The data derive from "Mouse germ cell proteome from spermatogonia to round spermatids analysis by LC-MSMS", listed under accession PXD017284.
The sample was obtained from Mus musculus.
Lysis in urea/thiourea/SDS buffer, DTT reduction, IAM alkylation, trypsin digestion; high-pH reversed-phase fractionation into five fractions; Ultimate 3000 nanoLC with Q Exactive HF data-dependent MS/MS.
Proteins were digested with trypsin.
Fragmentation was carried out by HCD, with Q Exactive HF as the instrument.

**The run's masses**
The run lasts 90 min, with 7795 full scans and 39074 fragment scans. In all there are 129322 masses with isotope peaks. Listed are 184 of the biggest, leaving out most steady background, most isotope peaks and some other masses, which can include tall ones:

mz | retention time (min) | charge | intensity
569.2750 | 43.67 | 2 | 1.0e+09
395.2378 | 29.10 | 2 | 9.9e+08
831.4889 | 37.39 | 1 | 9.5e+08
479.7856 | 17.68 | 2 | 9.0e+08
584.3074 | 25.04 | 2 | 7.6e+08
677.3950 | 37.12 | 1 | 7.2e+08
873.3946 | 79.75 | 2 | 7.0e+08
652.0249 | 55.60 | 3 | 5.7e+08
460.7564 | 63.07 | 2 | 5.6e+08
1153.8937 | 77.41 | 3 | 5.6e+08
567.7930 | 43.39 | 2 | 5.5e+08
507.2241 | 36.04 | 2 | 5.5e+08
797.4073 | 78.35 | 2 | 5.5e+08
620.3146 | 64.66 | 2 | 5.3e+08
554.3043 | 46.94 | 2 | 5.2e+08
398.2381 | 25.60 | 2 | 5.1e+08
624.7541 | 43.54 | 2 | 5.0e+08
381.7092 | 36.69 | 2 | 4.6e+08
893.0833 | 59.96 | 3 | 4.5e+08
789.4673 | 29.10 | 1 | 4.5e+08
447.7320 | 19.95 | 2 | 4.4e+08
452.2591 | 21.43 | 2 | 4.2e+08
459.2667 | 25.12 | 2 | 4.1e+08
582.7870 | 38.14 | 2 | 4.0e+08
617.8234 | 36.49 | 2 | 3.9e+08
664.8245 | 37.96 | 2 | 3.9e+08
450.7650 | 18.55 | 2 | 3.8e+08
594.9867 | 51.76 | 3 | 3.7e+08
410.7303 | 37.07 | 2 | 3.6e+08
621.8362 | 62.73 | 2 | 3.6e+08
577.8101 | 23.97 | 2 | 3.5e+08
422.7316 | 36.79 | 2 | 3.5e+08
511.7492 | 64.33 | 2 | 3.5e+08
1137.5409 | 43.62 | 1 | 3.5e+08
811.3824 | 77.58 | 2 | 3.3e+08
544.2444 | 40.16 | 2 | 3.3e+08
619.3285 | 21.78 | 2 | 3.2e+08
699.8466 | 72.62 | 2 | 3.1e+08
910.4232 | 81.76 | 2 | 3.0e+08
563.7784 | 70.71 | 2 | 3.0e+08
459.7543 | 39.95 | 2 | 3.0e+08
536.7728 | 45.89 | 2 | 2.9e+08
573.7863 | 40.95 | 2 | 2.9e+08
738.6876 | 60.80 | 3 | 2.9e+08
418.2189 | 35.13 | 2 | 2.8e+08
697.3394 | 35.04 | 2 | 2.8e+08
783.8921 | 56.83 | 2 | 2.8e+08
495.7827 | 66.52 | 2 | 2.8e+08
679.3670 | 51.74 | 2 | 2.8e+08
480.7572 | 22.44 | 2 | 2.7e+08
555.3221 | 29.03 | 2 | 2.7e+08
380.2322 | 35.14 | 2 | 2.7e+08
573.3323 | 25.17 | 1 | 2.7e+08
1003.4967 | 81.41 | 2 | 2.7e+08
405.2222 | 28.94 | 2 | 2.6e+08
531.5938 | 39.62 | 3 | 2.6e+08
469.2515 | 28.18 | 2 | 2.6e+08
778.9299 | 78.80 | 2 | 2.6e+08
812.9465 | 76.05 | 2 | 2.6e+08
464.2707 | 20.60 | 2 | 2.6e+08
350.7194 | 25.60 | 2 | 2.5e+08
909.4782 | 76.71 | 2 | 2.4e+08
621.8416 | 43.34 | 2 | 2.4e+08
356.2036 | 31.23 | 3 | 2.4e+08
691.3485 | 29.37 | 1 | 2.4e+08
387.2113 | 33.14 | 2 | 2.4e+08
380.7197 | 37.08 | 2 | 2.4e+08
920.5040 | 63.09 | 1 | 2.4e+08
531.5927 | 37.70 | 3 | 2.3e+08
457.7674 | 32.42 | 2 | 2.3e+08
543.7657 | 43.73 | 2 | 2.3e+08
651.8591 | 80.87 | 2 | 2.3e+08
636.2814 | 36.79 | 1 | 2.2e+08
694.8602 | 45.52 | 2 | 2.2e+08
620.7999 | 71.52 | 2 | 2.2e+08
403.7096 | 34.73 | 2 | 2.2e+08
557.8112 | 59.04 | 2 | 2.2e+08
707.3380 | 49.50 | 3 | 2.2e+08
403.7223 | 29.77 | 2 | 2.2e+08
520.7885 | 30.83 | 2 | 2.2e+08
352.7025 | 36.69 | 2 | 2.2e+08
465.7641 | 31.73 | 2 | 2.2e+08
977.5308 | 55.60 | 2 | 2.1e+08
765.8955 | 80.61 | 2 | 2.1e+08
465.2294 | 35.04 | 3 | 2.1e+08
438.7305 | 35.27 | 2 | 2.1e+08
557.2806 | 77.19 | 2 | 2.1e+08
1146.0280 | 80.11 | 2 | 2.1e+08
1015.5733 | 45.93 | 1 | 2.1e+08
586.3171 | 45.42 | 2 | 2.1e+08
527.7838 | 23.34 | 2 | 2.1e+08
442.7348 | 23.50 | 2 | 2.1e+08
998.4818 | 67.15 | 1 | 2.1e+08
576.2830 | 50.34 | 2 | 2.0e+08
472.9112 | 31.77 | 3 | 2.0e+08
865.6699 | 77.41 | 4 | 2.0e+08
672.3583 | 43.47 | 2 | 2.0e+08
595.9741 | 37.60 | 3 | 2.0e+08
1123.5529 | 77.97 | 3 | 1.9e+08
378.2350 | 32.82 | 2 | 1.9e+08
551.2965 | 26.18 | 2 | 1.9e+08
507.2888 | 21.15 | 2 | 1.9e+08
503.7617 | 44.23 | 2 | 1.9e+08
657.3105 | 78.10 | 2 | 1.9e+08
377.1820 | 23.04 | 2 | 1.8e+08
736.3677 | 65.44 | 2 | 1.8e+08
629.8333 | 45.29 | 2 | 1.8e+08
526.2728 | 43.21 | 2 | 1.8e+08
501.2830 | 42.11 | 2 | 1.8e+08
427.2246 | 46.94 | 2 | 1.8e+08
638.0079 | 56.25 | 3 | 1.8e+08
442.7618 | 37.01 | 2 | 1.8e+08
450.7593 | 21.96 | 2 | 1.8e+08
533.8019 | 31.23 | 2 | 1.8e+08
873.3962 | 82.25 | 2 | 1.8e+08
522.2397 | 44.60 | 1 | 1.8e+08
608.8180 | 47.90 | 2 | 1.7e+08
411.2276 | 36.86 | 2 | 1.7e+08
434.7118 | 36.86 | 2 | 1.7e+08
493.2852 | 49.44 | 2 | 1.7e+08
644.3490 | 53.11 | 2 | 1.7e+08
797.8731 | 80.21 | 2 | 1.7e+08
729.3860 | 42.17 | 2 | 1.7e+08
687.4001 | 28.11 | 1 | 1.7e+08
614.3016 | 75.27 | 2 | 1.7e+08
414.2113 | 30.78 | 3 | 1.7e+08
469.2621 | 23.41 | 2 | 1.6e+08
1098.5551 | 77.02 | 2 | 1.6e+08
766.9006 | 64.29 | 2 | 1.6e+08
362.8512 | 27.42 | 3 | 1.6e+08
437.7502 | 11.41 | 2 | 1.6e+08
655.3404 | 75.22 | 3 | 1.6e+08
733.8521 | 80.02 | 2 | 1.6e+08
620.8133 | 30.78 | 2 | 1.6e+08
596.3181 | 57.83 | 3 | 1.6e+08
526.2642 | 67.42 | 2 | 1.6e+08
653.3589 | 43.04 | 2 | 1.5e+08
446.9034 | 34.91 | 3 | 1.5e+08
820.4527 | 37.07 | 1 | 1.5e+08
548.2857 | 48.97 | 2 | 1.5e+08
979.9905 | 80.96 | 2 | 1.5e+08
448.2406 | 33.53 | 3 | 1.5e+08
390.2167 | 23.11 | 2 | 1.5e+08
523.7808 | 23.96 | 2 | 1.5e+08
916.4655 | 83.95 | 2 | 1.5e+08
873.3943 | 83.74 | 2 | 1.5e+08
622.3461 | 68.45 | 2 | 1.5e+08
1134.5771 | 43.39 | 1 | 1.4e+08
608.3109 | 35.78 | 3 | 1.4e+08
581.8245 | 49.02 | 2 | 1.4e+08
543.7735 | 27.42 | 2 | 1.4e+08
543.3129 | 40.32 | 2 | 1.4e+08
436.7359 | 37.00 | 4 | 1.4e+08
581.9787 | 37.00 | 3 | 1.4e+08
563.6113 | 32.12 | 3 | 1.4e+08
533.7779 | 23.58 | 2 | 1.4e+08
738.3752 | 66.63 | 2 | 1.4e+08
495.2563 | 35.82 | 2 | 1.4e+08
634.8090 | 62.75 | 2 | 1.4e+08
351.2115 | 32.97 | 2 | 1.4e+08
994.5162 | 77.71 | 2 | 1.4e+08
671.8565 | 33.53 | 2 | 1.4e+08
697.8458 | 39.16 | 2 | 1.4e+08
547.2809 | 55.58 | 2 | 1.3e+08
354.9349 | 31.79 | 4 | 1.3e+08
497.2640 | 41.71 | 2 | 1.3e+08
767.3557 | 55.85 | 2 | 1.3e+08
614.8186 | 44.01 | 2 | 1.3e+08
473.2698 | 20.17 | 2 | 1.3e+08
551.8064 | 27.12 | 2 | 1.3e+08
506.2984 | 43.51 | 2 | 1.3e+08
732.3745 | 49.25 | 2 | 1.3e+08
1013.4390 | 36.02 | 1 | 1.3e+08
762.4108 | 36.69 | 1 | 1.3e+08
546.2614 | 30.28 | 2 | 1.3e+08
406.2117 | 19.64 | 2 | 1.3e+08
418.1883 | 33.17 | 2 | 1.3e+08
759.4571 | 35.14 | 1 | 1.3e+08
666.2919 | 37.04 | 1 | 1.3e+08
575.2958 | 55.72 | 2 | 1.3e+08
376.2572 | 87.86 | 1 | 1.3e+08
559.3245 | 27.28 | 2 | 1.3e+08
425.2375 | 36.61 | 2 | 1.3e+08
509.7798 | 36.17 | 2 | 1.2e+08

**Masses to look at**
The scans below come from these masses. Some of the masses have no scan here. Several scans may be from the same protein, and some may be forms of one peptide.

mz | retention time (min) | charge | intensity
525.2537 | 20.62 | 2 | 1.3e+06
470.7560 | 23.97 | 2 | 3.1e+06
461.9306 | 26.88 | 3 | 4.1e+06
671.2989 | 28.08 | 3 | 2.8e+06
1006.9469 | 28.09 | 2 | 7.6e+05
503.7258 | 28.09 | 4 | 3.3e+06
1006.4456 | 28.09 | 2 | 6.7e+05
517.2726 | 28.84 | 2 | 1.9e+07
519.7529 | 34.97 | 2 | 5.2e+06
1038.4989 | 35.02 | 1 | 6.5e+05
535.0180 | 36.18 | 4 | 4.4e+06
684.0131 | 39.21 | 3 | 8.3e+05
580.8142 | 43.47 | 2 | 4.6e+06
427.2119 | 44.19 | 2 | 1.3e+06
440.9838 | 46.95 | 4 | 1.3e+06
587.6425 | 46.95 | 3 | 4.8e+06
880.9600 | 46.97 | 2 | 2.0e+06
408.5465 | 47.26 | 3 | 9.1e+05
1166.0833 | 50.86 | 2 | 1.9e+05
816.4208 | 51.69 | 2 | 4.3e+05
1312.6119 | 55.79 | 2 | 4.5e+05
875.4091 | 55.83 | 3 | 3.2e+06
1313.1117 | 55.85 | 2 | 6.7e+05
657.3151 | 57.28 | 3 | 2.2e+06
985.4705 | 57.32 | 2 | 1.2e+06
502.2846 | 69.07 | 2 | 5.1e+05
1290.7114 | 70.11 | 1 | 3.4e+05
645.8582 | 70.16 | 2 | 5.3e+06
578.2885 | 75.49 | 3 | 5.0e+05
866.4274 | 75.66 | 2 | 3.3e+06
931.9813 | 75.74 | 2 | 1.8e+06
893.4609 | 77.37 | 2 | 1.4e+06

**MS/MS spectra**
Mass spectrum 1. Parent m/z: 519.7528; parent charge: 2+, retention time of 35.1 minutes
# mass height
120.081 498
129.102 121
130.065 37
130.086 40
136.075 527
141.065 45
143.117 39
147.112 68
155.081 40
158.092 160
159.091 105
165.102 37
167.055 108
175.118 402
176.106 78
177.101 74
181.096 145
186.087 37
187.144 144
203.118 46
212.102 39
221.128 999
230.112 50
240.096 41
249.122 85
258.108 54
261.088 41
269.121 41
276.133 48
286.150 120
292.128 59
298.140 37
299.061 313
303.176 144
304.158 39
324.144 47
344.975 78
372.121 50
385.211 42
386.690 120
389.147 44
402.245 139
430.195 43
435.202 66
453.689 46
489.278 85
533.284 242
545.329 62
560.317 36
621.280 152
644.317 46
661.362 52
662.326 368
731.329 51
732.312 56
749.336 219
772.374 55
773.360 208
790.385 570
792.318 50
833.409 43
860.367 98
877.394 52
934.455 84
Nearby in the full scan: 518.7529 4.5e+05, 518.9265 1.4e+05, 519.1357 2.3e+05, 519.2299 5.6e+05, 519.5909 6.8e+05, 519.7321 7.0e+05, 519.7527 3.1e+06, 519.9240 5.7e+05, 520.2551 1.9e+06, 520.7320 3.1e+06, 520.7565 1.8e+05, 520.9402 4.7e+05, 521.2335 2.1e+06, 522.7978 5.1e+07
Peptide call: TFQEMVQR
Confidence: 99%
Protein: Anaphase-promoting complex subunit 2 (Anapc2, Q8BZQ7)
Fragment assignments: 120.08 -> Imm-F, 158.09 -> y1-NH3, 175.12 -> y1, 221.13 -> a2, 230.11 -> internal QE-CO, 240.10 -> internal QE-H2O, 249.12 -> b2, 258.11 -> internal QE, 261.09 -> internal EM, 276.13 -> internal FQ, 286.15 -> y2-NH3, 303.18 -> y2, 386.69 -> y6-H2O²⁺, 389.15 -> internal QEM, 402.25 -> y3, 533.28 -> y4, 644.32 -> y5-H2O, 662.33 -> y5, 772.37 -> y6-H2O, 773.36 -> y6-NH3, 790.39 -> y6
Likely co-fragmented peptide: YQQWMER, charge 2, m/z 520.73; its peaks: 292.13 -> b2, 304.16 -> y2, 435.20 -> y3, 621.28 -> y4, 749.34 -> y5, 877.39 -> y6

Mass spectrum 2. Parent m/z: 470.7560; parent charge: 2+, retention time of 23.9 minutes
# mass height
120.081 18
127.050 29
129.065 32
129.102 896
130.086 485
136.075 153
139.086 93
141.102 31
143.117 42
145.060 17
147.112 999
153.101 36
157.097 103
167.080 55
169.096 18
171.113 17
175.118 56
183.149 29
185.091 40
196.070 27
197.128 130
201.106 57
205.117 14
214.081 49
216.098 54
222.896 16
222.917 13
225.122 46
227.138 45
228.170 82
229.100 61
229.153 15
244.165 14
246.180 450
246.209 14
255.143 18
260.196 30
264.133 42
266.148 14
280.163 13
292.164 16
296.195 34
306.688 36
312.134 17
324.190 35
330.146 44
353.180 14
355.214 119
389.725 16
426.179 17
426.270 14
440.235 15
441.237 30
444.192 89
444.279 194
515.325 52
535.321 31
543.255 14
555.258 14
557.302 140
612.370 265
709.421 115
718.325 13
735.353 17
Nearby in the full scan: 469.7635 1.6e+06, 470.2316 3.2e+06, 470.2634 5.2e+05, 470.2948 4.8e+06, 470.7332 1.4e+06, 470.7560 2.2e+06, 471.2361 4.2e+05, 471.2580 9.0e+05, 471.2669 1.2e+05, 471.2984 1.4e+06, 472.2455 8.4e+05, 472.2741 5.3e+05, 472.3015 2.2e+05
Peptide call: GSSPPAPSLK
Confidence: 99%
Protein: Sortilin-related receptor (Sorl1, O88307)
Fragment assignments: 127.05 -> b2-H2O, 129.10 -> y1-H2O, 130.09 -> y1-NH3, 141.10 -> internal PA-CO, 145.06 -> b2, 147.11 -> y1, 157.10 -> internal SP-CO, 167.08 -> internal SP-H2O, 169.10 -> internal PA, 185.09 -> internal SP, 214.08 -> b3-H2O, 260.20 -> y2, 266.15 -> internal PPA, 306.69 -> y6²⁺, 353.18 -> internal SPPA, 355.21 -> y7²⁺, 389.73 -> y8-H2O²⁺, 426.27 -> y4-H2O, 444.28 -> y4, 612.37 -> y6, 709.42 -> y7

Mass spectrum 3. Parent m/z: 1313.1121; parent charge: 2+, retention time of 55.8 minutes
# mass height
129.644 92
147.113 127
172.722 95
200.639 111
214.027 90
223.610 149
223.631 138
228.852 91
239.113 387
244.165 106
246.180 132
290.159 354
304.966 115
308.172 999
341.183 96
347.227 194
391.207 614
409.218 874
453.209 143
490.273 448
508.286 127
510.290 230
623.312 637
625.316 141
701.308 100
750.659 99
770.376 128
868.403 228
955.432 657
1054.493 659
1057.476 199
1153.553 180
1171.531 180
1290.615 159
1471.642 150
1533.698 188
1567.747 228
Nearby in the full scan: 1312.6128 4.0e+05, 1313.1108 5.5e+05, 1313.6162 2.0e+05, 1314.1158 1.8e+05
Peptide call: AVHTVDFTADNYHVVSGADDYTVK at M+1
Confidence: 99%
Protein: U3 small nucleolar RNA-associated protein 15 homolog (Utp15, Q8C7V3)
Fragment assignments: 147.11 -> y1, 239.11 -> internal HT, 246.18 -> y2, 290.16 -> b3-H2O, 308.17 -> b3, 347.23 -> y3, 391.21 -> b4-H2O, 409.22 -> b4, 453.21 -> internal HTVD, 490.27 -> b5-H2O, 508.29 -> b5, 510.29 -> y4, 623.31 -> b6, 625.32 -> y5, 770.38 -> b7, 868.40 -> y8, 955.43 -> y9, 1054.49 -> y10, 1057.48 -> b10, 1153.55 -> y11, 1171.53 -> b11, 1290.62 -> y12, 1471.64 -> b13, 1567.75 -> y14

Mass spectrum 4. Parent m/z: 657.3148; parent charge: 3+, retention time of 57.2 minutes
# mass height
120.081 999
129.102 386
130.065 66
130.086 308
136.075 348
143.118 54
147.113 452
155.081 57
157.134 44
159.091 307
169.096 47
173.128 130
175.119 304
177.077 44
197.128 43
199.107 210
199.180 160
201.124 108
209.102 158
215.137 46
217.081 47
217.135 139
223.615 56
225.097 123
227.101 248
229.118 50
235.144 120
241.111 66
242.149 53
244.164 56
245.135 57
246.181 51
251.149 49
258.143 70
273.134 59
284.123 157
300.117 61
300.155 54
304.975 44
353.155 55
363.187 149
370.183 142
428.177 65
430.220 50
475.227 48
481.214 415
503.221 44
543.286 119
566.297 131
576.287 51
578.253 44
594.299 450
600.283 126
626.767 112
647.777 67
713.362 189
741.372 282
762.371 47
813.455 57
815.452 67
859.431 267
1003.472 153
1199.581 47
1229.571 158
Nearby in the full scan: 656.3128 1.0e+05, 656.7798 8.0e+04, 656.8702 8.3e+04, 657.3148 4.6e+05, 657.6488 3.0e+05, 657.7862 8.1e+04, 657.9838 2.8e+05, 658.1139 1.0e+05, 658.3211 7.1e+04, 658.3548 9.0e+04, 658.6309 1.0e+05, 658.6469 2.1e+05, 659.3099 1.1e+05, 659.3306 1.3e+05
Peptide call: HSQQLFPEGSPSDQWVK
Confidence: 99%
Protein: m7GpppN-mRNA hydrolase (Dcp2, Q9CYC6)
Fragment assignments: 120.08 -> Imm-F, 129.10 -> y1-H2O, 130.09 -> y1-NH3, 147.11 -> y1, 159.09 -> Imm-W, 199.11 -> internal PE-CO, 225.10 -> b2, 227.10 -> internal PE, 241.11 -> b4²⁺, 242.15 -> internal QL, 246.18 -> y2, 284.12 -> internal PEG, 300.12 -> internal PSD, 353.16 -> b3, 428.18 -> internal PSDQ, 430.22 -> y7²⁺, 475.23 -> b8-H2O²⁺, 481.21 -> b4, 543.29 -> y4-NH3, 576.29 -> b5-H2O, 594.30 -> b5, 741.37 -> b6, 762.37 -> y6, 859.43 -> y7, 1003.47 -> y9, 1229.57 -> y11

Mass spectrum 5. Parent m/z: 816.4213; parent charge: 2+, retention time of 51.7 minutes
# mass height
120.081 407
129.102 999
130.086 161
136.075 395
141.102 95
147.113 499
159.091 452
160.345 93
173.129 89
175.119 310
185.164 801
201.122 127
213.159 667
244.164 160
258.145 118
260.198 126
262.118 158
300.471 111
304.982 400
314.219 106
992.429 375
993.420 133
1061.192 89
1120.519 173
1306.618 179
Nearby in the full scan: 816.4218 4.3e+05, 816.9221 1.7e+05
Peptide call: VIIWKEENGTWEK
Confidence: 90%
Protein: Protein SEC13 homolog (Sec13, Q9D1M0)
Fragment assignments: 129.10 -> y1-H2O, 130.09 -> y1-NH3, 147.11 -> y1, 159.09 -> Imm-W, 185.16 -> a2, 213.16 -> b2, 258.15 -> y2-H2O, 992.43 -> y8, 1120.52 -> y9

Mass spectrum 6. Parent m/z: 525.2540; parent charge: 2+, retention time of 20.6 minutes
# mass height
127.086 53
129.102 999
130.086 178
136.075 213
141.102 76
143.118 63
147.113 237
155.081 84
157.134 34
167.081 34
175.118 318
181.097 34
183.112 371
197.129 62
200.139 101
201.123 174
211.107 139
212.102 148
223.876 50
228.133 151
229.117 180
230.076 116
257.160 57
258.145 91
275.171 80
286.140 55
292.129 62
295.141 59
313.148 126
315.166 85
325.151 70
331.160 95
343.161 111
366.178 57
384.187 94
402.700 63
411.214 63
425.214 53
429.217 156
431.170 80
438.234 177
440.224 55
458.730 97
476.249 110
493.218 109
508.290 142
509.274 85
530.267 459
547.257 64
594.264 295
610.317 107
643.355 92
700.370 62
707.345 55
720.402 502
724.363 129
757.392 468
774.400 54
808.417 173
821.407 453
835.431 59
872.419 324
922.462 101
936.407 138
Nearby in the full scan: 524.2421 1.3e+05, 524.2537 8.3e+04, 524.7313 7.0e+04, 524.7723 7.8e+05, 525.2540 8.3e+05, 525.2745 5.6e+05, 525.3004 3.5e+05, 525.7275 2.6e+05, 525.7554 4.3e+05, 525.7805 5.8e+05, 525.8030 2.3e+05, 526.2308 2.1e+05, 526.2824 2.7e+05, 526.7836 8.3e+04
Peptide call: IDGGITGNM[Oxidation]R
Confidence: 99%
Protein: Chromodomain-helicase-DNA-binding protein 4 (Chd4, Q6PDQ2)
Fragment assignments: 175.12 -> y1, 201.12 -> a2, 211.11 -> b2-H2O, 228.13 -> internal GGI, 229.12 -> b2, 230.08 -> internal DGG, 258.15 -> a3, 286.14 -> b3, 315.17 -> a4, 325.15 -> b4-H2O, 343.16 -> b4, 429.22 -> y4-CH4SO, 438.23 -> b5-H2O, 493.22 -> y4, 530.27 -> y5-CH4SO, 594.26 -> y5, 643.36 -> y6-CH4SO, 700.37 -> y7-CH4SO, 707.35 -> y6, 757.39 -> y8-CH4SO, 821.41 -> y8, 872.42 -> y9-CH4SO, 936.41 -> y9

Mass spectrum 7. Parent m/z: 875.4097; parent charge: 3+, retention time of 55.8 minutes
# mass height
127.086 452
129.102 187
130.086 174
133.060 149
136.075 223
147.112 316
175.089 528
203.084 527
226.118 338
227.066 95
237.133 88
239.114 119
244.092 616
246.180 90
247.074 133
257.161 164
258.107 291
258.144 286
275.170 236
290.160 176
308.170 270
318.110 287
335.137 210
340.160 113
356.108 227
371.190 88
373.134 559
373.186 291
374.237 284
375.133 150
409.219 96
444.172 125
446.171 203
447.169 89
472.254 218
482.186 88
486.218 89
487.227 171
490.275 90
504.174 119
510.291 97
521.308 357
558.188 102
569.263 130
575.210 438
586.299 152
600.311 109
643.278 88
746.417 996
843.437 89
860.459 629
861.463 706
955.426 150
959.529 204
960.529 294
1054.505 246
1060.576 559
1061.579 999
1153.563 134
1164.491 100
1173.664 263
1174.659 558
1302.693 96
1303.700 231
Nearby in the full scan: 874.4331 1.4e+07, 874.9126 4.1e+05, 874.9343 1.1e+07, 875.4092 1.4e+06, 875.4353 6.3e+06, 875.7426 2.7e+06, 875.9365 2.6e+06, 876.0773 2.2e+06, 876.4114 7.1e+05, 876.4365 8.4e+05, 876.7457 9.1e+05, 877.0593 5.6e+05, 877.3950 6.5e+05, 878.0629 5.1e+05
Peptide call: AVHTVDFTADNYHVVSGADDYTVK
Confidence: 90%
Protein: U3 small nucleolar RNA-associated protein 15 homolog (Utp15, Q8C7V3)
Fragment assignments: 129.10 -> y1-H2O, 130.09 -> y1-NH3, 136.08 -> Imm-Y, 147.11 -> y1, 246.18 -> y2, 290.16 -> b3-H2O, 308.17 -> b3, 409.22 -> b4, 490.28 -> b5-H2O, 510.29 -> y4, 955.43 -> y9, 1054.51 -> y10, 1153.56 -> y11
Likely co-fragmented peptide: AMDQEITVNPQFVQK, charge 2, m/z 874.43; its peaks: 203.08 -> b2, 275.17 -> y2, 318.11 -> b3, 374.24 -> y3, 446.17 -> b4, 521.31 -> y4, 575.21 -> b5, 746.42 -> y6, 860.46 -> y7, 959.53 -> y8, 1060.58 -> y9, 1173.66 -> y10, 1302.69 -> y11

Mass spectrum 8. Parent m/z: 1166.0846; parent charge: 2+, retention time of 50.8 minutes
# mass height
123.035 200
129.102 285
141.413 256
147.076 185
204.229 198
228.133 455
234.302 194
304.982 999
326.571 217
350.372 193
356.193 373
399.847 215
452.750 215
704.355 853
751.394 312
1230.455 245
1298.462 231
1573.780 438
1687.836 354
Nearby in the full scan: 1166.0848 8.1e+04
Peptide call: VQQMGVNPTSIDSGVIGKDQEK at M+1
Confidence: 60%
Protein: Aprataxin (Aptx, Q7TQC5), if the peptide is right
Fragment assignments: 129.10 -> y1-H2O, 228.13 -> b2, 356.19 -> b3, 704.36 -> y6, 1573.78 -> y15, 1687.84 -> y16

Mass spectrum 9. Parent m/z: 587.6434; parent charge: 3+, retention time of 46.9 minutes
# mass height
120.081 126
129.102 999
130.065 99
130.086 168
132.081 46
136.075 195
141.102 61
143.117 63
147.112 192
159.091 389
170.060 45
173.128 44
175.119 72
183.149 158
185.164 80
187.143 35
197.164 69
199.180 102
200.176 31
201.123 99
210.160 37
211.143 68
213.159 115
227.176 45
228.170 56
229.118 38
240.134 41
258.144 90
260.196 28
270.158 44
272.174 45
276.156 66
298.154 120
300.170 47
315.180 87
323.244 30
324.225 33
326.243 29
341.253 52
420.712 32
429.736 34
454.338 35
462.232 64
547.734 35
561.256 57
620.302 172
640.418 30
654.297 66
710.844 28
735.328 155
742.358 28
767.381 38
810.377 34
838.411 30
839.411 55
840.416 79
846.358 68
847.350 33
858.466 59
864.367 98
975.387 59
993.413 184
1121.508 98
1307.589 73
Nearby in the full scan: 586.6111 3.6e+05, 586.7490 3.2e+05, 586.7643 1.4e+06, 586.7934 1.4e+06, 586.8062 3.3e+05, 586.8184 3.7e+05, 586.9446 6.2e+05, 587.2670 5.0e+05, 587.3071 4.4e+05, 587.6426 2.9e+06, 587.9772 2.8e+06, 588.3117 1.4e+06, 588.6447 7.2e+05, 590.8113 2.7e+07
Peptide call: KVIIWKEEN[Deamidated]GTWEK
Confidence: 99%
Protein: Protein SEC13 homolog (Sec13, Q9D1M0)
Fragment assignments: 129.10 -> y1-H2O, 130.09 -> y1-NH3, 147.11 -> y1, 159.09 -> Imm-W, 185.16 -> internal VI-CO, 199.18 -> internal II-CO, 200.18 -> a2, 210.16 -> b2-H2O, 211.14 -> b2-NH3, 213.16 -> internal VI, 227.18 -> internal II, 228.17 -> b2, 258.14 -> y2-H2O, 272.17 -> internal IW-CO, 276.16 -> y2, 300.17 -> internal IW, 315.18 -> internal WK, 323.24 -> b3-H2O, 324.23 -> b3-NH3, 326.24 -> internal VII, 341.25 -> b3, 454.34 -> b4, 462.23 -> y3, 561.26 -> y9²⁺, 620.30 -> y5, 640.42 -> b5, 654.30 -> y10²⁺, 710.84 -> y11²⁺, 735.33 -> y6, 767.38 -> y12²⁺, 846.36 -> y7-H2O, 847.35 -> y7-NH3, 864.37 -> y7, 993.41 -> y8, 1121.51 -> y9, 1307.59 -> y10

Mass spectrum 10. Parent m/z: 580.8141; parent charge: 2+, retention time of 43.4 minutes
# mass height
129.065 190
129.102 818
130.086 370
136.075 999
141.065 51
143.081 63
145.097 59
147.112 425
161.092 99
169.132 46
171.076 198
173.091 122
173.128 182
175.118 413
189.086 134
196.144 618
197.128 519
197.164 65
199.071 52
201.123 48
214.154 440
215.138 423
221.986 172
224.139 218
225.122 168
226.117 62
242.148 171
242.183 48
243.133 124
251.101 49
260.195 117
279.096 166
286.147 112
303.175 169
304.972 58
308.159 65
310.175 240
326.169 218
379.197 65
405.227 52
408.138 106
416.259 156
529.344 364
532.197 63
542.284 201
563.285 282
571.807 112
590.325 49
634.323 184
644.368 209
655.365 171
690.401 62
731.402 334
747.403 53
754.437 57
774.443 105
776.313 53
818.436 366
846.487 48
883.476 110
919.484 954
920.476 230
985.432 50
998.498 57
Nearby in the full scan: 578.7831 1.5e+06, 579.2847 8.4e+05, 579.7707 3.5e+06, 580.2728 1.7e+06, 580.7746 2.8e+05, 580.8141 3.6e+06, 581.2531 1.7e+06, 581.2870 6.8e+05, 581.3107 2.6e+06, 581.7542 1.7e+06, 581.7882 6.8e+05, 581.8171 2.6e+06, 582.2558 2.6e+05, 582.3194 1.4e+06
Peptide call: QLTSSDLLQR
Confidence: 99%
Protein: E3 SUMO-protein ligase PIAS4 (Pias4, Q9JM05)
Fragment assignments: 175.12 -> y1, 214.15 -> a2, 224.14 -> b2-H2O, 225.12 -> b2-NH3, 242.15 -> b2, 286.15 -> y2-NH3, 303.18 -> y2, 326.17 -> b3-NH3, 416.26 -> y3, 529.34 -> y4, 571.81 -> parent-H2O²⁺, 644.37 -> y5, 731.40 -> y6, 818.44 -> y7, 919.48 -> y8
Likely co-fragmented peptide: EITALAPSTMK, charge 2, m/z 581.31; its peaks: 147.11 -> y1, 243.13 -> b2, 379.20 -> y3, 563.29 -> y5, 634.32 -> y6, 747.40 -> y7

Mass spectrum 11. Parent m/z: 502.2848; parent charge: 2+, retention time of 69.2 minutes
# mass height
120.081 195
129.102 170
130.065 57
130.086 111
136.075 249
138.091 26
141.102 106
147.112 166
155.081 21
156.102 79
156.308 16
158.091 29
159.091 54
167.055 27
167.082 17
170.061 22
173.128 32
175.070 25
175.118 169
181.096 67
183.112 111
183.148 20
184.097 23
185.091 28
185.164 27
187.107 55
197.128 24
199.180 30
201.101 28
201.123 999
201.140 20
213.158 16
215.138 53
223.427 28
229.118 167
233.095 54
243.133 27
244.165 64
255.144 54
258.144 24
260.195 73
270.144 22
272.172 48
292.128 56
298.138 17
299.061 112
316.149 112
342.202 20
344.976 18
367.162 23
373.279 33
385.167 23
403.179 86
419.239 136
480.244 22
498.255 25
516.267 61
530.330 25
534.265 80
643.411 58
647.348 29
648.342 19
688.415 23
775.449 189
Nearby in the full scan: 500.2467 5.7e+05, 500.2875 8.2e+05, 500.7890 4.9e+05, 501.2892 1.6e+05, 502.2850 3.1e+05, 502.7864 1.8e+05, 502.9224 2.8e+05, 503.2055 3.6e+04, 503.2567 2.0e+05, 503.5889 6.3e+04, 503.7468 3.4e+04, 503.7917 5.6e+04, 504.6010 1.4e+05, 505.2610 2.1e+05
Peptide call: DLSSLDLIK
Confidence: 99%
Protein: Probable ATP-dependent DNA helicase HFM1 (Hfm1, D3Z4R1)
Fragment assignments: 129.10 -> y1-H2O, 130.09 -> y1-NH3, 147.11 -> y1, 175.07 -> internal SS, 201.12 -> a2, 229.12 -> b2, 260.20 -> y2, 298.14 -> b3-H2O, 316.15 -> b3, 342.20 -> internal LDL, 373.28 -> y3, 385.17 -> b4-H2O, 403.18 -> b4, 498.26 -> b5-H2O, 516.27 -> b5, 688.42 -> y6, 775.45 -> y7

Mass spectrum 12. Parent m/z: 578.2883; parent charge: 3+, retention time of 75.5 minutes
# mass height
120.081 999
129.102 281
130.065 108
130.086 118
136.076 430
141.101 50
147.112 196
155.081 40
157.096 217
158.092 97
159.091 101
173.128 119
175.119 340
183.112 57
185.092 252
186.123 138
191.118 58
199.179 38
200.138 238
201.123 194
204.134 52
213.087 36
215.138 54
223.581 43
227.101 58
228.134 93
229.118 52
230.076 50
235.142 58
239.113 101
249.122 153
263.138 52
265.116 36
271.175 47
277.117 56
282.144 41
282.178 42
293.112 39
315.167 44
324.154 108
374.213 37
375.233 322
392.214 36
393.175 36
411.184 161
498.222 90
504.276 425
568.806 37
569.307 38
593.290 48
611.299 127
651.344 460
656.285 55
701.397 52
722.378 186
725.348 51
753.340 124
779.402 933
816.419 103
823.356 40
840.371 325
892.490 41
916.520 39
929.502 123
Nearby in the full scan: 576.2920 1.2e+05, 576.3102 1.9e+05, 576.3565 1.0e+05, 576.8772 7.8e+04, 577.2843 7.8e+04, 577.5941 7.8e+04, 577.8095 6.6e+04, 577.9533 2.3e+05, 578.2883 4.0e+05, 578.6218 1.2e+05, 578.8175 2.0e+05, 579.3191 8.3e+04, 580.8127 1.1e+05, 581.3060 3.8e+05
Peptide call: SPPESLNDLGAFESLR at M+1
Confidence: 99%
Protein: Syndetin (Vps50, Q8CI71)
Fragment assignments: 120.08 -> Imm-F, 157.10 -> a2, 158.09 -> y1-NH3, 173.13 -> internal SL-CO, 175.12 -> y1, 183.11 -> internal SL-H2O, 185.09 -> b2, 200.14 -> internal LN-CO, 201.12 -> internal SL, 227.10 -> internal PE, 228.13 -> internal LN, 229.12 -> internal DL, 230.08 -> internal ND, 249.12 -> internal FE-CO, 271.18 -> y2-NH3, 277.12 -> internal FE, 282.14 -> b3, 315.17 -> internal SLN, 324.15 -> internal PPE, 375.23 -> y3, 393.18 -> b4-H2O, 411.18 -> b4, 498.22 -> b5, 504.28 -> y4, 593.29 -> b6-H2O, 611.30 -> b6, 651.34 -> y5, 656.29 -> internal PESLND, 722.38 -> y6, 725.35 -> b7, 779.40 -> y7, 840.37 -> b8, 892.49 -> y8

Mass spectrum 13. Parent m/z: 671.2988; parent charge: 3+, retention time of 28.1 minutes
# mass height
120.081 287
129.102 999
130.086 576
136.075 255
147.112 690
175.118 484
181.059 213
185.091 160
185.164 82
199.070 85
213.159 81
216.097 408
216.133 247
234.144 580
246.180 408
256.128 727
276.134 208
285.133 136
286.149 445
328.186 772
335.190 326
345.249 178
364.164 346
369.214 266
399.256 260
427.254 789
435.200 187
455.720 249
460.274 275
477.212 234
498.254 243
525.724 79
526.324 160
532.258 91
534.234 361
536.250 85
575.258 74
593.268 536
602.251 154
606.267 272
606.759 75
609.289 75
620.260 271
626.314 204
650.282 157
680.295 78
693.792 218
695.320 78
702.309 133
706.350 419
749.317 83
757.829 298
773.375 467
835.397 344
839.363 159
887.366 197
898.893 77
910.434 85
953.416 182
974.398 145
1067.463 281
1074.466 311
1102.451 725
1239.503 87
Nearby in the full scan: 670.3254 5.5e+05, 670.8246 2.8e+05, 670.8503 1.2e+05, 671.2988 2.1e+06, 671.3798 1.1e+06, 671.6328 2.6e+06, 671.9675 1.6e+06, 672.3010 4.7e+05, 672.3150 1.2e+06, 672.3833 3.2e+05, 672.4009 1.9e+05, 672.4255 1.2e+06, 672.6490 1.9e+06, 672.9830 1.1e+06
Peptide call: SQDDRPMGSQHFQYTSK
Confidence: 99%
Protein: RPA-related protein RADX (Radx, Q8C779)
Fragment assignments: 120.08 -> Imm-F, 129.10 -> y1-H2O, 130.09 -> y1-NH3, 136.08 -> Imm-Y, 147.11 -> y1, 199.07 -> b2-NH3, 216.10 -> b2, 216.13 -> y2-H2O, 234.14 -> y2, 335.19 -> y3, 455.72 -> y7²⁺, 498.25 -> y4, 602.25 -> b5, 609.29 -> y5-NH3, 620.26 -> b11²⁺, 626.31 -> y5, 693.79 -> b12²⁺, 749.32 -> b13-NH3²⁺, 757.83 -> b13²⁺, 773.38 -> y6, 839.36 -> b14²⁺, 887.37 -> b8, 898.89 -> y15²⁺, 910.43 -> y7, 974.40 -> b9, 1102.45 -> b10, 1239.50 -> b11

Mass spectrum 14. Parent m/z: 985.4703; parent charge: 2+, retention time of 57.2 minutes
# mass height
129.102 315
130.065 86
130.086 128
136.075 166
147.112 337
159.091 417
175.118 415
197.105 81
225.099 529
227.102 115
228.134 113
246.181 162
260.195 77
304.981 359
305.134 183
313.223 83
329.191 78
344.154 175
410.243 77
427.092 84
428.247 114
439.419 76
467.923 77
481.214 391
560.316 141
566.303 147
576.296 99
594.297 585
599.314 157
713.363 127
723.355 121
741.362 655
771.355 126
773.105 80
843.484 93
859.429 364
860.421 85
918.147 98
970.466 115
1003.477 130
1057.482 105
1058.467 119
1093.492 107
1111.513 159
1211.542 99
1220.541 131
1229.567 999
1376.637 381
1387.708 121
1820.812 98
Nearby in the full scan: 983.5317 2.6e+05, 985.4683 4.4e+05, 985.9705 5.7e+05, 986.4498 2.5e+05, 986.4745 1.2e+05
The same neutral mass as scan 4, in a different charge state and at about the same time. Recurring here: scan 4's b4, b5, b6, y1, y2, y7, y9 and y11.
Peptide call: HSQQLFPEGSPSDQWVK
Confidence: 99%
Protein: m7GpppN-mRNA hydrolase (Dcp2, Q9CYC6)
Fragment assignments: 129.10 -> y1-H2O, 130.09 -> y1-NH3, 147.11 -> y1, 159.09 -> Imm-W, 197.11 -> a2, 225.10 -> b2, 227.10 -> internal PE, 246.18 -> y2, 344.15 -> internal SQQ, 481.21 -> b4, 560.32 -> y4, 566.30 -> a5, 594.30 -> b5, 723.36 -> b6-H2O, 741.36 -> b6, 859.43 -> y7, 1003.48 -> y9, 1093.49 -> b10-H2O, 1111.51 -> b10, 1229.57 -> y11, 1376.64 -> y12

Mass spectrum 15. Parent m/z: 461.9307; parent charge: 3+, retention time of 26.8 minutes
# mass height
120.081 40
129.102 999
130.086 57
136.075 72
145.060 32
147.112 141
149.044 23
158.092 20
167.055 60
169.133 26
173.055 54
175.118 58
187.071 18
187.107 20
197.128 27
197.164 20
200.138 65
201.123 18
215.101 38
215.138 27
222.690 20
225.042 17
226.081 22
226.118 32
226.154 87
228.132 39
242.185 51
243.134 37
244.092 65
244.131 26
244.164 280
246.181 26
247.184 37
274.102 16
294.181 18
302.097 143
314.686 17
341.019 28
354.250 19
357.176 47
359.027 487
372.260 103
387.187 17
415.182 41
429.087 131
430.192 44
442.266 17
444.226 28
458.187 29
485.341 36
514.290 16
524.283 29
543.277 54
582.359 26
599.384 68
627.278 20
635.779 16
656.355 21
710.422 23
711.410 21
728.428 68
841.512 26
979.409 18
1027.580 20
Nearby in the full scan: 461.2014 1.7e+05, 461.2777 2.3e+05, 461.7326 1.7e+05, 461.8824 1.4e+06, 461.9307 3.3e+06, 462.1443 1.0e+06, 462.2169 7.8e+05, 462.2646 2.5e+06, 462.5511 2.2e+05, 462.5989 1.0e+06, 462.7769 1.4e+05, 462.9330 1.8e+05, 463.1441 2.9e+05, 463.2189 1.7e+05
Peptide call: KDIGETTPPVAKK
Confidence: 70%
Protein: Testis-specific gene A8 protein (Tsga8, Q9JJL0), if the peptide is right
Fragment assignments: 129.10 -> y1-H2O, 130.09 -> y1-NH3, 147.11 -> y1, 226.12 -> b2-H2O, 244.13 -> b2, 514.29 -> y10²⁺, 543.28 -> b5, 841.51 -> y8, 1027.58 -> y10

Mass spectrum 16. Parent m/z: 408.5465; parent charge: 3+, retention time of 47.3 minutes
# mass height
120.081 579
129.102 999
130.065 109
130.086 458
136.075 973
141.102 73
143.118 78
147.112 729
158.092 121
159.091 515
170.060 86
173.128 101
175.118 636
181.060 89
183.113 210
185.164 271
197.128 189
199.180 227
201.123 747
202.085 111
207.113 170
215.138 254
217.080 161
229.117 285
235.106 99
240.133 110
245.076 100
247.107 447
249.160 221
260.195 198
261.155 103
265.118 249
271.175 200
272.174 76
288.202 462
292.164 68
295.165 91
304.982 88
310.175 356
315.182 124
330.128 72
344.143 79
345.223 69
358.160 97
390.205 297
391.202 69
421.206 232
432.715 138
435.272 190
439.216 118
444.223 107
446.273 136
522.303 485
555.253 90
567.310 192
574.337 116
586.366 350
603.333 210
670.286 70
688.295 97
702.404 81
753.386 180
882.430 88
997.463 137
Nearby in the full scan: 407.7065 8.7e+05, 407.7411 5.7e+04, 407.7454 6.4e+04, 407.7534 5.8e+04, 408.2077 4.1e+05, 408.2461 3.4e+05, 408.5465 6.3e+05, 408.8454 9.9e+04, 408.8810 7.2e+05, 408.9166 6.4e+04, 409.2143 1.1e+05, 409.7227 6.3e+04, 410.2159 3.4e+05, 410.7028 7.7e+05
Peptide call: ILDEWKEYK
Confidence: 99%
Protein: m7GpppN-mRNA hydrolase (Dcp2, Q9CYC6)
Fragment assignments: 129.10 -> y1-H2O, 130.09 -> y1-NH3, 136.08 -> Imm-Y, 147.11 -> y1, 159.09 -> Imm-W, 199.18 -> a2, 292.16 -> y2-H2O, 310.18 -> y2, 358.16 -> internal LDE, 421.21 -> y3-H2O, 432.72 -> y6-H2O²⁺, 439.22 -> y3, 444.22 -> internal EWK, 567.31 -> y4, 753.39 -> y5, 882.43 -> y6, 997.46 -> y7

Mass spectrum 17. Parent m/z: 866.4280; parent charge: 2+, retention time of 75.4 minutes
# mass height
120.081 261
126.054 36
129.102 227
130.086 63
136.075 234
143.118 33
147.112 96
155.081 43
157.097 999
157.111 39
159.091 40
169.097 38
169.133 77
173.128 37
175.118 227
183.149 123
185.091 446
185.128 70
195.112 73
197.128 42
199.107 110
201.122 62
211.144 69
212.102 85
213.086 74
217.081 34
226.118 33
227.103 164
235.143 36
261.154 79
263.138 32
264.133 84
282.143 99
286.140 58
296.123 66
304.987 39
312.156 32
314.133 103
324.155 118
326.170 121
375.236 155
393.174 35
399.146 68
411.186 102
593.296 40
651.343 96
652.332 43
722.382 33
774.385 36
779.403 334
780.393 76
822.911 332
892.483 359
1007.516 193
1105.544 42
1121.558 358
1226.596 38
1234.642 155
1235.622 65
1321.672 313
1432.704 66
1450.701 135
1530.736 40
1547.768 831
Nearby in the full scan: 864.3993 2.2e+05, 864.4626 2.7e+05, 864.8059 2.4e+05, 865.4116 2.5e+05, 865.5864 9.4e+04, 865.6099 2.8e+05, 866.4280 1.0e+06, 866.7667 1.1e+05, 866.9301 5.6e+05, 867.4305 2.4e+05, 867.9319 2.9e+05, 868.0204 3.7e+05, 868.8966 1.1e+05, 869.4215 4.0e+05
Peptide call: SPPESLNDLGAFESLR
Confidence: 99%
Protein: Syndetin (Vps50, Q8CI71)
Fragment assignments: 120.08 -> Imm-F, 157.10 -> a2, 173.13 -> internal SL-CO, 175.12 -> y1, 185.09 -> b2, 195.11 -> internal PP, 199.11 -> internal PE-CO, 201.12 -> internal SL, 217.08 -> internal ES, 227.10 -> internal PE, 264.13 -> b3-H2O, 282.14 -> b3, 286.14 -> internal DLG, 296.12 -> internal PES-H2O, 314.13 -> internal PES, 324.16 -> internal PPE, 375.24 -> y3, 393.17 -> b4-H2O, 411.19 -> b4, 593.30 -> b6-H2O, 651.34 -> y5, 652.33 -> y12-H2O²⁺, 722.38 -> y6, 774.39 -> y14²⁺, 779.40 -> y7, 822.91 -> y15²⁺, 892.48 -> y8, 1007.52 -> y9, 1121.56 -> y10, 1234.64 -> y11, 1321.67 -> y12, 1432.70 -> y13-H2O, 1450.70 -> y13, 1530.74 -> y14-NH3, 1547.77 -> y14

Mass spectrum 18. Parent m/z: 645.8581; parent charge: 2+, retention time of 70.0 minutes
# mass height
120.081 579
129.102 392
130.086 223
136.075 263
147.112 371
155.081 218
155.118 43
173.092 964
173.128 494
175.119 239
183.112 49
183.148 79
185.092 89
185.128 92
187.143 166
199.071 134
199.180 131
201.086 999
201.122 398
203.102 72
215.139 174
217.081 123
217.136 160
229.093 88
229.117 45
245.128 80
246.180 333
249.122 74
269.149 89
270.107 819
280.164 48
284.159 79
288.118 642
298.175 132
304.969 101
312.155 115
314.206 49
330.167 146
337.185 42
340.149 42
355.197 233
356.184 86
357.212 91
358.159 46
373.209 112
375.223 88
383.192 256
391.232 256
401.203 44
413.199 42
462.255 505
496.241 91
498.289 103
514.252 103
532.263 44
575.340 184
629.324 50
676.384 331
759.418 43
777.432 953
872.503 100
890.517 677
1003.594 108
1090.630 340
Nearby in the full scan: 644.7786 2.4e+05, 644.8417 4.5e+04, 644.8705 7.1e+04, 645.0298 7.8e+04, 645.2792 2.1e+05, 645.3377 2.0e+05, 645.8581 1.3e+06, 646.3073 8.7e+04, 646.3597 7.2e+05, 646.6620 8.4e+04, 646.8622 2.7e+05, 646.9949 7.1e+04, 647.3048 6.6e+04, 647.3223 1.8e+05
Peptide call: AESLLTTISEVK
Confidence: 99%
Protein: RPA-related protein RADX (Radx, Q8C779)
Fragment assignments: 129.10 -> y1-H2O, 130.09 -> y1-NH3, 147.11 -> y1, 173.09 -> a2, 173.13 -> internal SL-CO, 183.11 -> internal SL-H2O, 185.09 -> internal TT-H2O, 187.14 -> internal LT-CO, 199.07 -> internal ES-H2O, 201.09 -> b2, 201.12 -> internal SL, 203.10 -> internal TT, 215.14 -> internal LT, 217.08 -> internal ES, 229.12 -> internal EV, 246.18 -> y2, 270.11 -> b3-H2O, 288.12 -> b3, 312.16 -> internal ESL-H2O, 314.21 -> internal SLL, 330.17 -> internal ESL, 357.21 -> y3-H2O, 373.21 -> a4, 375.22 -> y3, 383.19 -> b4-H2O, 401.20 -> b4, 462.26 -> y4, 575.34 -> y5, 676.38 -> y6, 759.42 -> y7-H2O, 777.43 -> y7, 872.50 -> y8-H2O, 890.52 -> y8, 1003.59 -> y9, 1090.63 -> y10

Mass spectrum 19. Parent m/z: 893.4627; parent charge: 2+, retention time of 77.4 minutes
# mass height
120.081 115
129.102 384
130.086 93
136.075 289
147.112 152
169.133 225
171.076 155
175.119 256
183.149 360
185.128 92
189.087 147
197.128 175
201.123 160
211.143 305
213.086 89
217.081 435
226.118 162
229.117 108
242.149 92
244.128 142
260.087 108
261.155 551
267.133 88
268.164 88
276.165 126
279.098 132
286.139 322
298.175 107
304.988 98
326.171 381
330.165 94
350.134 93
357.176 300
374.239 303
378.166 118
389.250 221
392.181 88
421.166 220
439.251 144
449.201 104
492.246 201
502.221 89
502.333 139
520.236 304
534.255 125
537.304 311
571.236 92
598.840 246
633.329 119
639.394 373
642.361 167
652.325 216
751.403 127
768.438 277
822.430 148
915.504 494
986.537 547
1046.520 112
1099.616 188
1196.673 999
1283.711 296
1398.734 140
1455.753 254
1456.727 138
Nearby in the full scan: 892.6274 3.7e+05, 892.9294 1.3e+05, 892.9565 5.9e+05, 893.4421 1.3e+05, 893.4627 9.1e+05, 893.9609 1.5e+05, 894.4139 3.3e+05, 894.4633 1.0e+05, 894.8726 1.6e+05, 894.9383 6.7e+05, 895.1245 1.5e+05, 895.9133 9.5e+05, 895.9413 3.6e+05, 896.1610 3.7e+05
Peptide call: TDLGDSPLAFEHILTR at M+1
Confidence: 99%
Protein: Sortilin-related receptor (Sorl1, O88307)
Fragment assignments: 120.08 -> Imm-F, 175.12 -> y1, 183.15 -> internal PL-CO, 185.13 -> internal LA, 189.09 -> a2, 201.12 -> internal DL-CO, 211.14 -> internal PL, 217.08 -> b2, 229.12 -> internal DL, 260.09 -> internal GDS, 276.17 -> y2, 286.14 -> internal DLG, 298.18 -> internal SPL, 330.17 -> b3, 389.25 -> y3, 502.33 -> y4, 571.24 -> b6-H2O, 598.84 -> y10²⁺, 639.39 -> y5, 642.36 -> y11²⁺, 751.40 -> y6-NH3, 768.44 -> y6, 915.50 -> y7, 986.54 -> y8, 1099.62 -> y9, 1196.67 -> y10, 1283.71 -> y11, 1398.73 -> y12, 1455.75 -> y13

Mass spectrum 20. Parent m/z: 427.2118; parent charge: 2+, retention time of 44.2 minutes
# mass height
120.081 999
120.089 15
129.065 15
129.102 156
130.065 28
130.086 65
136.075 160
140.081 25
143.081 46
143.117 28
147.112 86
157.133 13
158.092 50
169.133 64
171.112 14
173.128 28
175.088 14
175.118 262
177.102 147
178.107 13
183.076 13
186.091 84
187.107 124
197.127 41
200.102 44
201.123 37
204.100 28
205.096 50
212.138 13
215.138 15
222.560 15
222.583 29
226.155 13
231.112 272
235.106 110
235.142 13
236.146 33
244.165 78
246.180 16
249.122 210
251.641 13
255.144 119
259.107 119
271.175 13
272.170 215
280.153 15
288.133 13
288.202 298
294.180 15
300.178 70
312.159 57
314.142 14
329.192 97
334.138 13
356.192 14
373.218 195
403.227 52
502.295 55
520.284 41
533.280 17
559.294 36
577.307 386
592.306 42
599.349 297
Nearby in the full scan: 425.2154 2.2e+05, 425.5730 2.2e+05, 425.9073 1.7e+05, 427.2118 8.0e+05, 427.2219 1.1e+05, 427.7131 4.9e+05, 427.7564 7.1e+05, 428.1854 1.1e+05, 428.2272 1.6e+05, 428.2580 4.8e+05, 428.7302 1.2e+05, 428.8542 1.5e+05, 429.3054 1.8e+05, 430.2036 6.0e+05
Peptide call: EFGFTPR
Confidence: 98%
Protein: Probable ATP-dependent DNA helicase HFM1 (Hfm1, D3Z4R1)
Fragment assignments: 120.08 -> Imm-F, 158.09 -> y1-NH3, 175.12 -> y1, 177.10 -> internal FG-CO, 178.11 -> internal FG-CO 13C, 205.10 -> internal FG, 249.12 -> a2, 251.64 -> y4-H2O²⁺, 255.14 -> y2-NH3, 259.11 -> b2-H2O, 272.17 -> y2, 280.15 -> y5-H2O²⁺, 334.14 -> b3, 356.19 -> y3-NH3, 373.22 -> y3, 520.28 -> y4, 559.29 -> y5-H2O, 577.31 -> y5

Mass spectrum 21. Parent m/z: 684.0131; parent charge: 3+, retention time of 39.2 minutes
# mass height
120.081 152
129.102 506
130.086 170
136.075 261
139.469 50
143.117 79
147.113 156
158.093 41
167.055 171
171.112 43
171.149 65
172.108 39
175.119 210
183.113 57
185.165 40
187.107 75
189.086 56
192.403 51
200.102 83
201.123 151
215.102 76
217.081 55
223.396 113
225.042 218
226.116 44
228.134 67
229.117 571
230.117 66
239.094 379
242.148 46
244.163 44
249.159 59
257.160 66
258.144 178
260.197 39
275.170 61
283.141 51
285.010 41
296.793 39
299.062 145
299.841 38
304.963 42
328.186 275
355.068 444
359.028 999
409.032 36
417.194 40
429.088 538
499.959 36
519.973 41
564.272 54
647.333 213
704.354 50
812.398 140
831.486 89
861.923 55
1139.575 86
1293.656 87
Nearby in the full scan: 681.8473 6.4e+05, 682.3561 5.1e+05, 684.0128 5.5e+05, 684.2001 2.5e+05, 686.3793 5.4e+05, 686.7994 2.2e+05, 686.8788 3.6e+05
Peptide call: IDVVSENPGQTHFHTIQK
Confidence: 90%
Protein: F-box/LRR-repeat protein 3 (Fbxl3, Q8C4V4)
Fragment assignments: 120.08 -> Imm-F, 129.10 -> y1-H2O, 130.09 -> y1-NH3, 147.11 -> y1, 201.12 -> a2, 229.12 -> b2, 257.16 -> y2-H2O, 258.14 -> y2-NH3, 275.17 -> y2, 328.19 -> b3, 647.33 -> y11²⁺, 704.35 -> y12²⁺, 812.40 -> y14²⁺, 861.92 -> y15²⁺, 1139.58 -> y9, 1293.66 -> y11

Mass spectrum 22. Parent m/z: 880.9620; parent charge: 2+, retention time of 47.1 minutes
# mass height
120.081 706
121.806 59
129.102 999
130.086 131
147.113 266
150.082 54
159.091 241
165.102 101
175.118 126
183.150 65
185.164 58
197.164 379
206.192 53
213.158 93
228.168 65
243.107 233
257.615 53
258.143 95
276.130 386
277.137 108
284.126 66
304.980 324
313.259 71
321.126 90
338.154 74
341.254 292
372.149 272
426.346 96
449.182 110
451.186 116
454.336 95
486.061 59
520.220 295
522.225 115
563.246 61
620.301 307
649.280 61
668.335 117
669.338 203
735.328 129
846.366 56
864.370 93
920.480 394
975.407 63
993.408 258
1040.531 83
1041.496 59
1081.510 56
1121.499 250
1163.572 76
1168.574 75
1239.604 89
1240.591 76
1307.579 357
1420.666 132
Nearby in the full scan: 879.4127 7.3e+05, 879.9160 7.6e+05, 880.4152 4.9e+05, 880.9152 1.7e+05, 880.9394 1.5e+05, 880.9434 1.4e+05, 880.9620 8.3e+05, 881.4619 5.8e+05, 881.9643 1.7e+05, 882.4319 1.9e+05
Same neutral mass as scan 9, in a different charge state and at about the same time. The peaks in common include that scan's b4, y1, y5, y6, y7, y8, y9 and y10.
Peptide call: KVIIWKEEN[Deamidated]GTWEK
Confidence: 99%
Protein: Protein SEC13 homolog (Sec13, Q9D1M0)
Fragment assignments: 129.10 -> y1-H2O, 130.09 -> y1-NH3, 147.11 -> y1, 159.09 -> Imm-W, 228.17 -> b2, 258.14 -> y2-H2O, 313.26 -> a3, 341.25 -> b3, 454.34 -> b4, 620.30 -> y5, 735.33 -> y6, 846.37 -> y7-H2O, 864.37 -> y7, 975.41 -> y8-H2O, 993.41 -> y8, 1121.50 -> y9, 1307.58 -> y10, 1420.67 -> y11

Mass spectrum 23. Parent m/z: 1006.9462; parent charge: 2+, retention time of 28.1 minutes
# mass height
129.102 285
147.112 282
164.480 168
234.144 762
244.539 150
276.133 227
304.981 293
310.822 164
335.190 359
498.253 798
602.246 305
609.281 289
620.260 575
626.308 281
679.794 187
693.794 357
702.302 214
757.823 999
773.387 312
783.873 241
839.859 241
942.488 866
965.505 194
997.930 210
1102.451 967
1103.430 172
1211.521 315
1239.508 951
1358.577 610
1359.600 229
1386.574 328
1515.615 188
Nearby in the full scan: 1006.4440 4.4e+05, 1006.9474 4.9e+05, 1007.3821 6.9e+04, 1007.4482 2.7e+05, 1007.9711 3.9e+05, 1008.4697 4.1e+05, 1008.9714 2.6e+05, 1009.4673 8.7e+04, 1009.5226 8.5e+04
Peptide call: SQDDRPMGSQHFQYTSK at M+1
Confidence: 99%
Protein: RPA-related protein RADX (Radx, Q8C779)
Fragment assignments: 129.10 -> y1-H2O, 147.11 -> y1, 234.14 -> y2, 276.13 -> internal FQ, 335.19 -> y3, 498.25 -> y4, 602.25 -> b5, 609.28 -> y5-NH3, 620.26 -> b11²⁺, 626.31 -> y5, 693.79 -> b12²⁺, 757.82 -> b13²⁺, 773.39 -> y6, 783.87 -> y13²⁺, 997.93 -> parent-NH3²⁺, 1102.45 -> b10, 1211.52 -> a11, 1239.51 -> b11, 1358.58 -> a12, 1386.57 -> b12

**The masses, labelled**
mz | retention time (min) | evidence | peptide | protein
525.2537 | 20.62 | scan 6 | IDGGITGNM[Oxidation]R | Chd4
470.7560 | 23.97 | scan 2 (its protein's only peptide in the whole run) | GSSPPAPSLK | Sorl1 (rests on one peptide)
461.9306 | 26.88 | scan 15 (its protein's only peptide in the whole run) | KDIGETTPPVAKK (uncertain) | Tsga8, if the peptide is right (rests on one peptide)
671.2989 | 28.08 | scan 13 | SQDDRPMGSQHFQYTSK | Radx
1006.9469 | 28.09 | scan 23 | SQDDRPMGSQHFQYTSK at M+1 | Radx
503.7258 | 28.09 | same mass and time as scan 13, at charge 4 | SQDDRPMGSQHFQYTSK | Radx
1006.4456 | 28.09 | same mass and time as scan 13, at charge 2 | SQDDRPMGSQHFQYTSK | Radx
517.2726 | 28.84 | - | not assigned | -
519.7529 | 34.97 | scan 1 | TFQEMVQR | Anapc2
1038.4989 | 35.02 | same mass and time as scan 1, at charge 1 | TFQEMVQR | Anapc2
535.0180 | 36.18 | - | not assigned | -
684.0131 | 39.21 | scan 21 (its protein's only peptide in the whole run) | IDVVSENPGQTHFHTIQK | Fbxl3 (rests on one peptide)
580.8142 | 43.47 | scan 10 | QLTSSDLLQR | Pias4
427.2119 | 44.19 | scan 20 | EFGFTPR | Hfm1
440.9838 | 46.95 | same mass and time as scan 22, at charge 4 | KVIIWKEEN[Deamidated]GTWEK | Sec13
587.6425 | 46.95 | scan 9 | KVIIWKEEN[Deamidated]GTWEK | Sec13
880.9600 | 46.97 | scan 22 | KVIIWKEEN[Deamidated]GTWEK | Sec13
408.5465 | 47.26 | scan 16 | ILDEWKEYK | Dcp2
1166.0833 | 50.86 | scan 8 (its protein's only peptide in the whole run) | VQQMGVNPTSIDSGVIGKDQEK at M+1 (uncertain) | Aptx, if the peptide is right (rests on one peptide)
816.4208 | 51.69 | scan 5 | VIIWKEENGTWEK | Sec13
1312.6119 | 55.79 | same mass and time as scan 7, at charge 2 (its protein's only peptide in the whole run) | AVHTVDFTADNYHVVSGADDYTVK | Utp15 (rests on one peptide)
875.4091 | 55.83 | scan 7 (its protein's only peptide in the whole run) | AVHTVDFTADNYHVVSGADDYTVK | Utp15 (rests on one peptide)
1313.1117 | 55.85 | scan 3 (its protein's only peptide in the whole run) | AVHTVDFTADNYHVVSGADDYTVK at M+1 | Utp15 (rests on one peptide)
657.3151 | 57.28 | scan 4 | HSQQLFPEGSPSDQWVK | Dcp2
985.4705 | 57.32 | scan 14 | HSQQLFPEGSPSDQWVK | Dcp2
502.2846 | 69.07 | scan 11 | DLSSLDLIK | Hfm1
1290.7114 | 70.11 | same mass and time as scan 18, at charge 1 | AESLLTTISEVK | Radx
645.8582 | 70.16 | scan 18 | AESLLTTISEVK | Radx
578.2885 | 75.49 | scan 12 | SPPESLNDLGAFESLR at M+1 | Vps50
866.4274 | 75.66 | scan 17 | SPPESLNDLGAFESLR | Vps50
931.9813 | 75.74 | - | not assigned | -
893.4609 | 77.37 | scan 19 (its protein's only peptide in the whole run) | TDLGDSPLAFEHILTR at M+1 | Sorl1 (rests on one peptide)

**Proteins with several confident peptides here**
- Scans 2 and 19: 2 peptides of Sortilin-related receptor (Sorl1, O88307). These scans cover residues 1825-1850 of its 2215 residues.
- Scans 4, 14 and 16: 2 peptides of m7GpppN-mRNA hydrolase (Dcp2, Q9CYC6). These scans cover residues 86-94 and 275-291 of its 422 residues.
- Scans 5, 9 and 22: 2 peptides of Protein SEC13 homolog (Sec13, Q9D1M0). These scans cover residues 82-95 of its 322 residues.
- Scans 11 and 20: 2 peptides of Probable ATP-dependent DNA helicase HFM1 (Hfm1, D3Z4R1). These scans cover residues 758-766 and 1207-1213 of its 1434 residues.
- Scans 13, 18 and 23: 2 peptides of RPA-related protein RADX (Radx, Q8C779). These scans cover residues 525-536 and 603-619 of its 850 residues.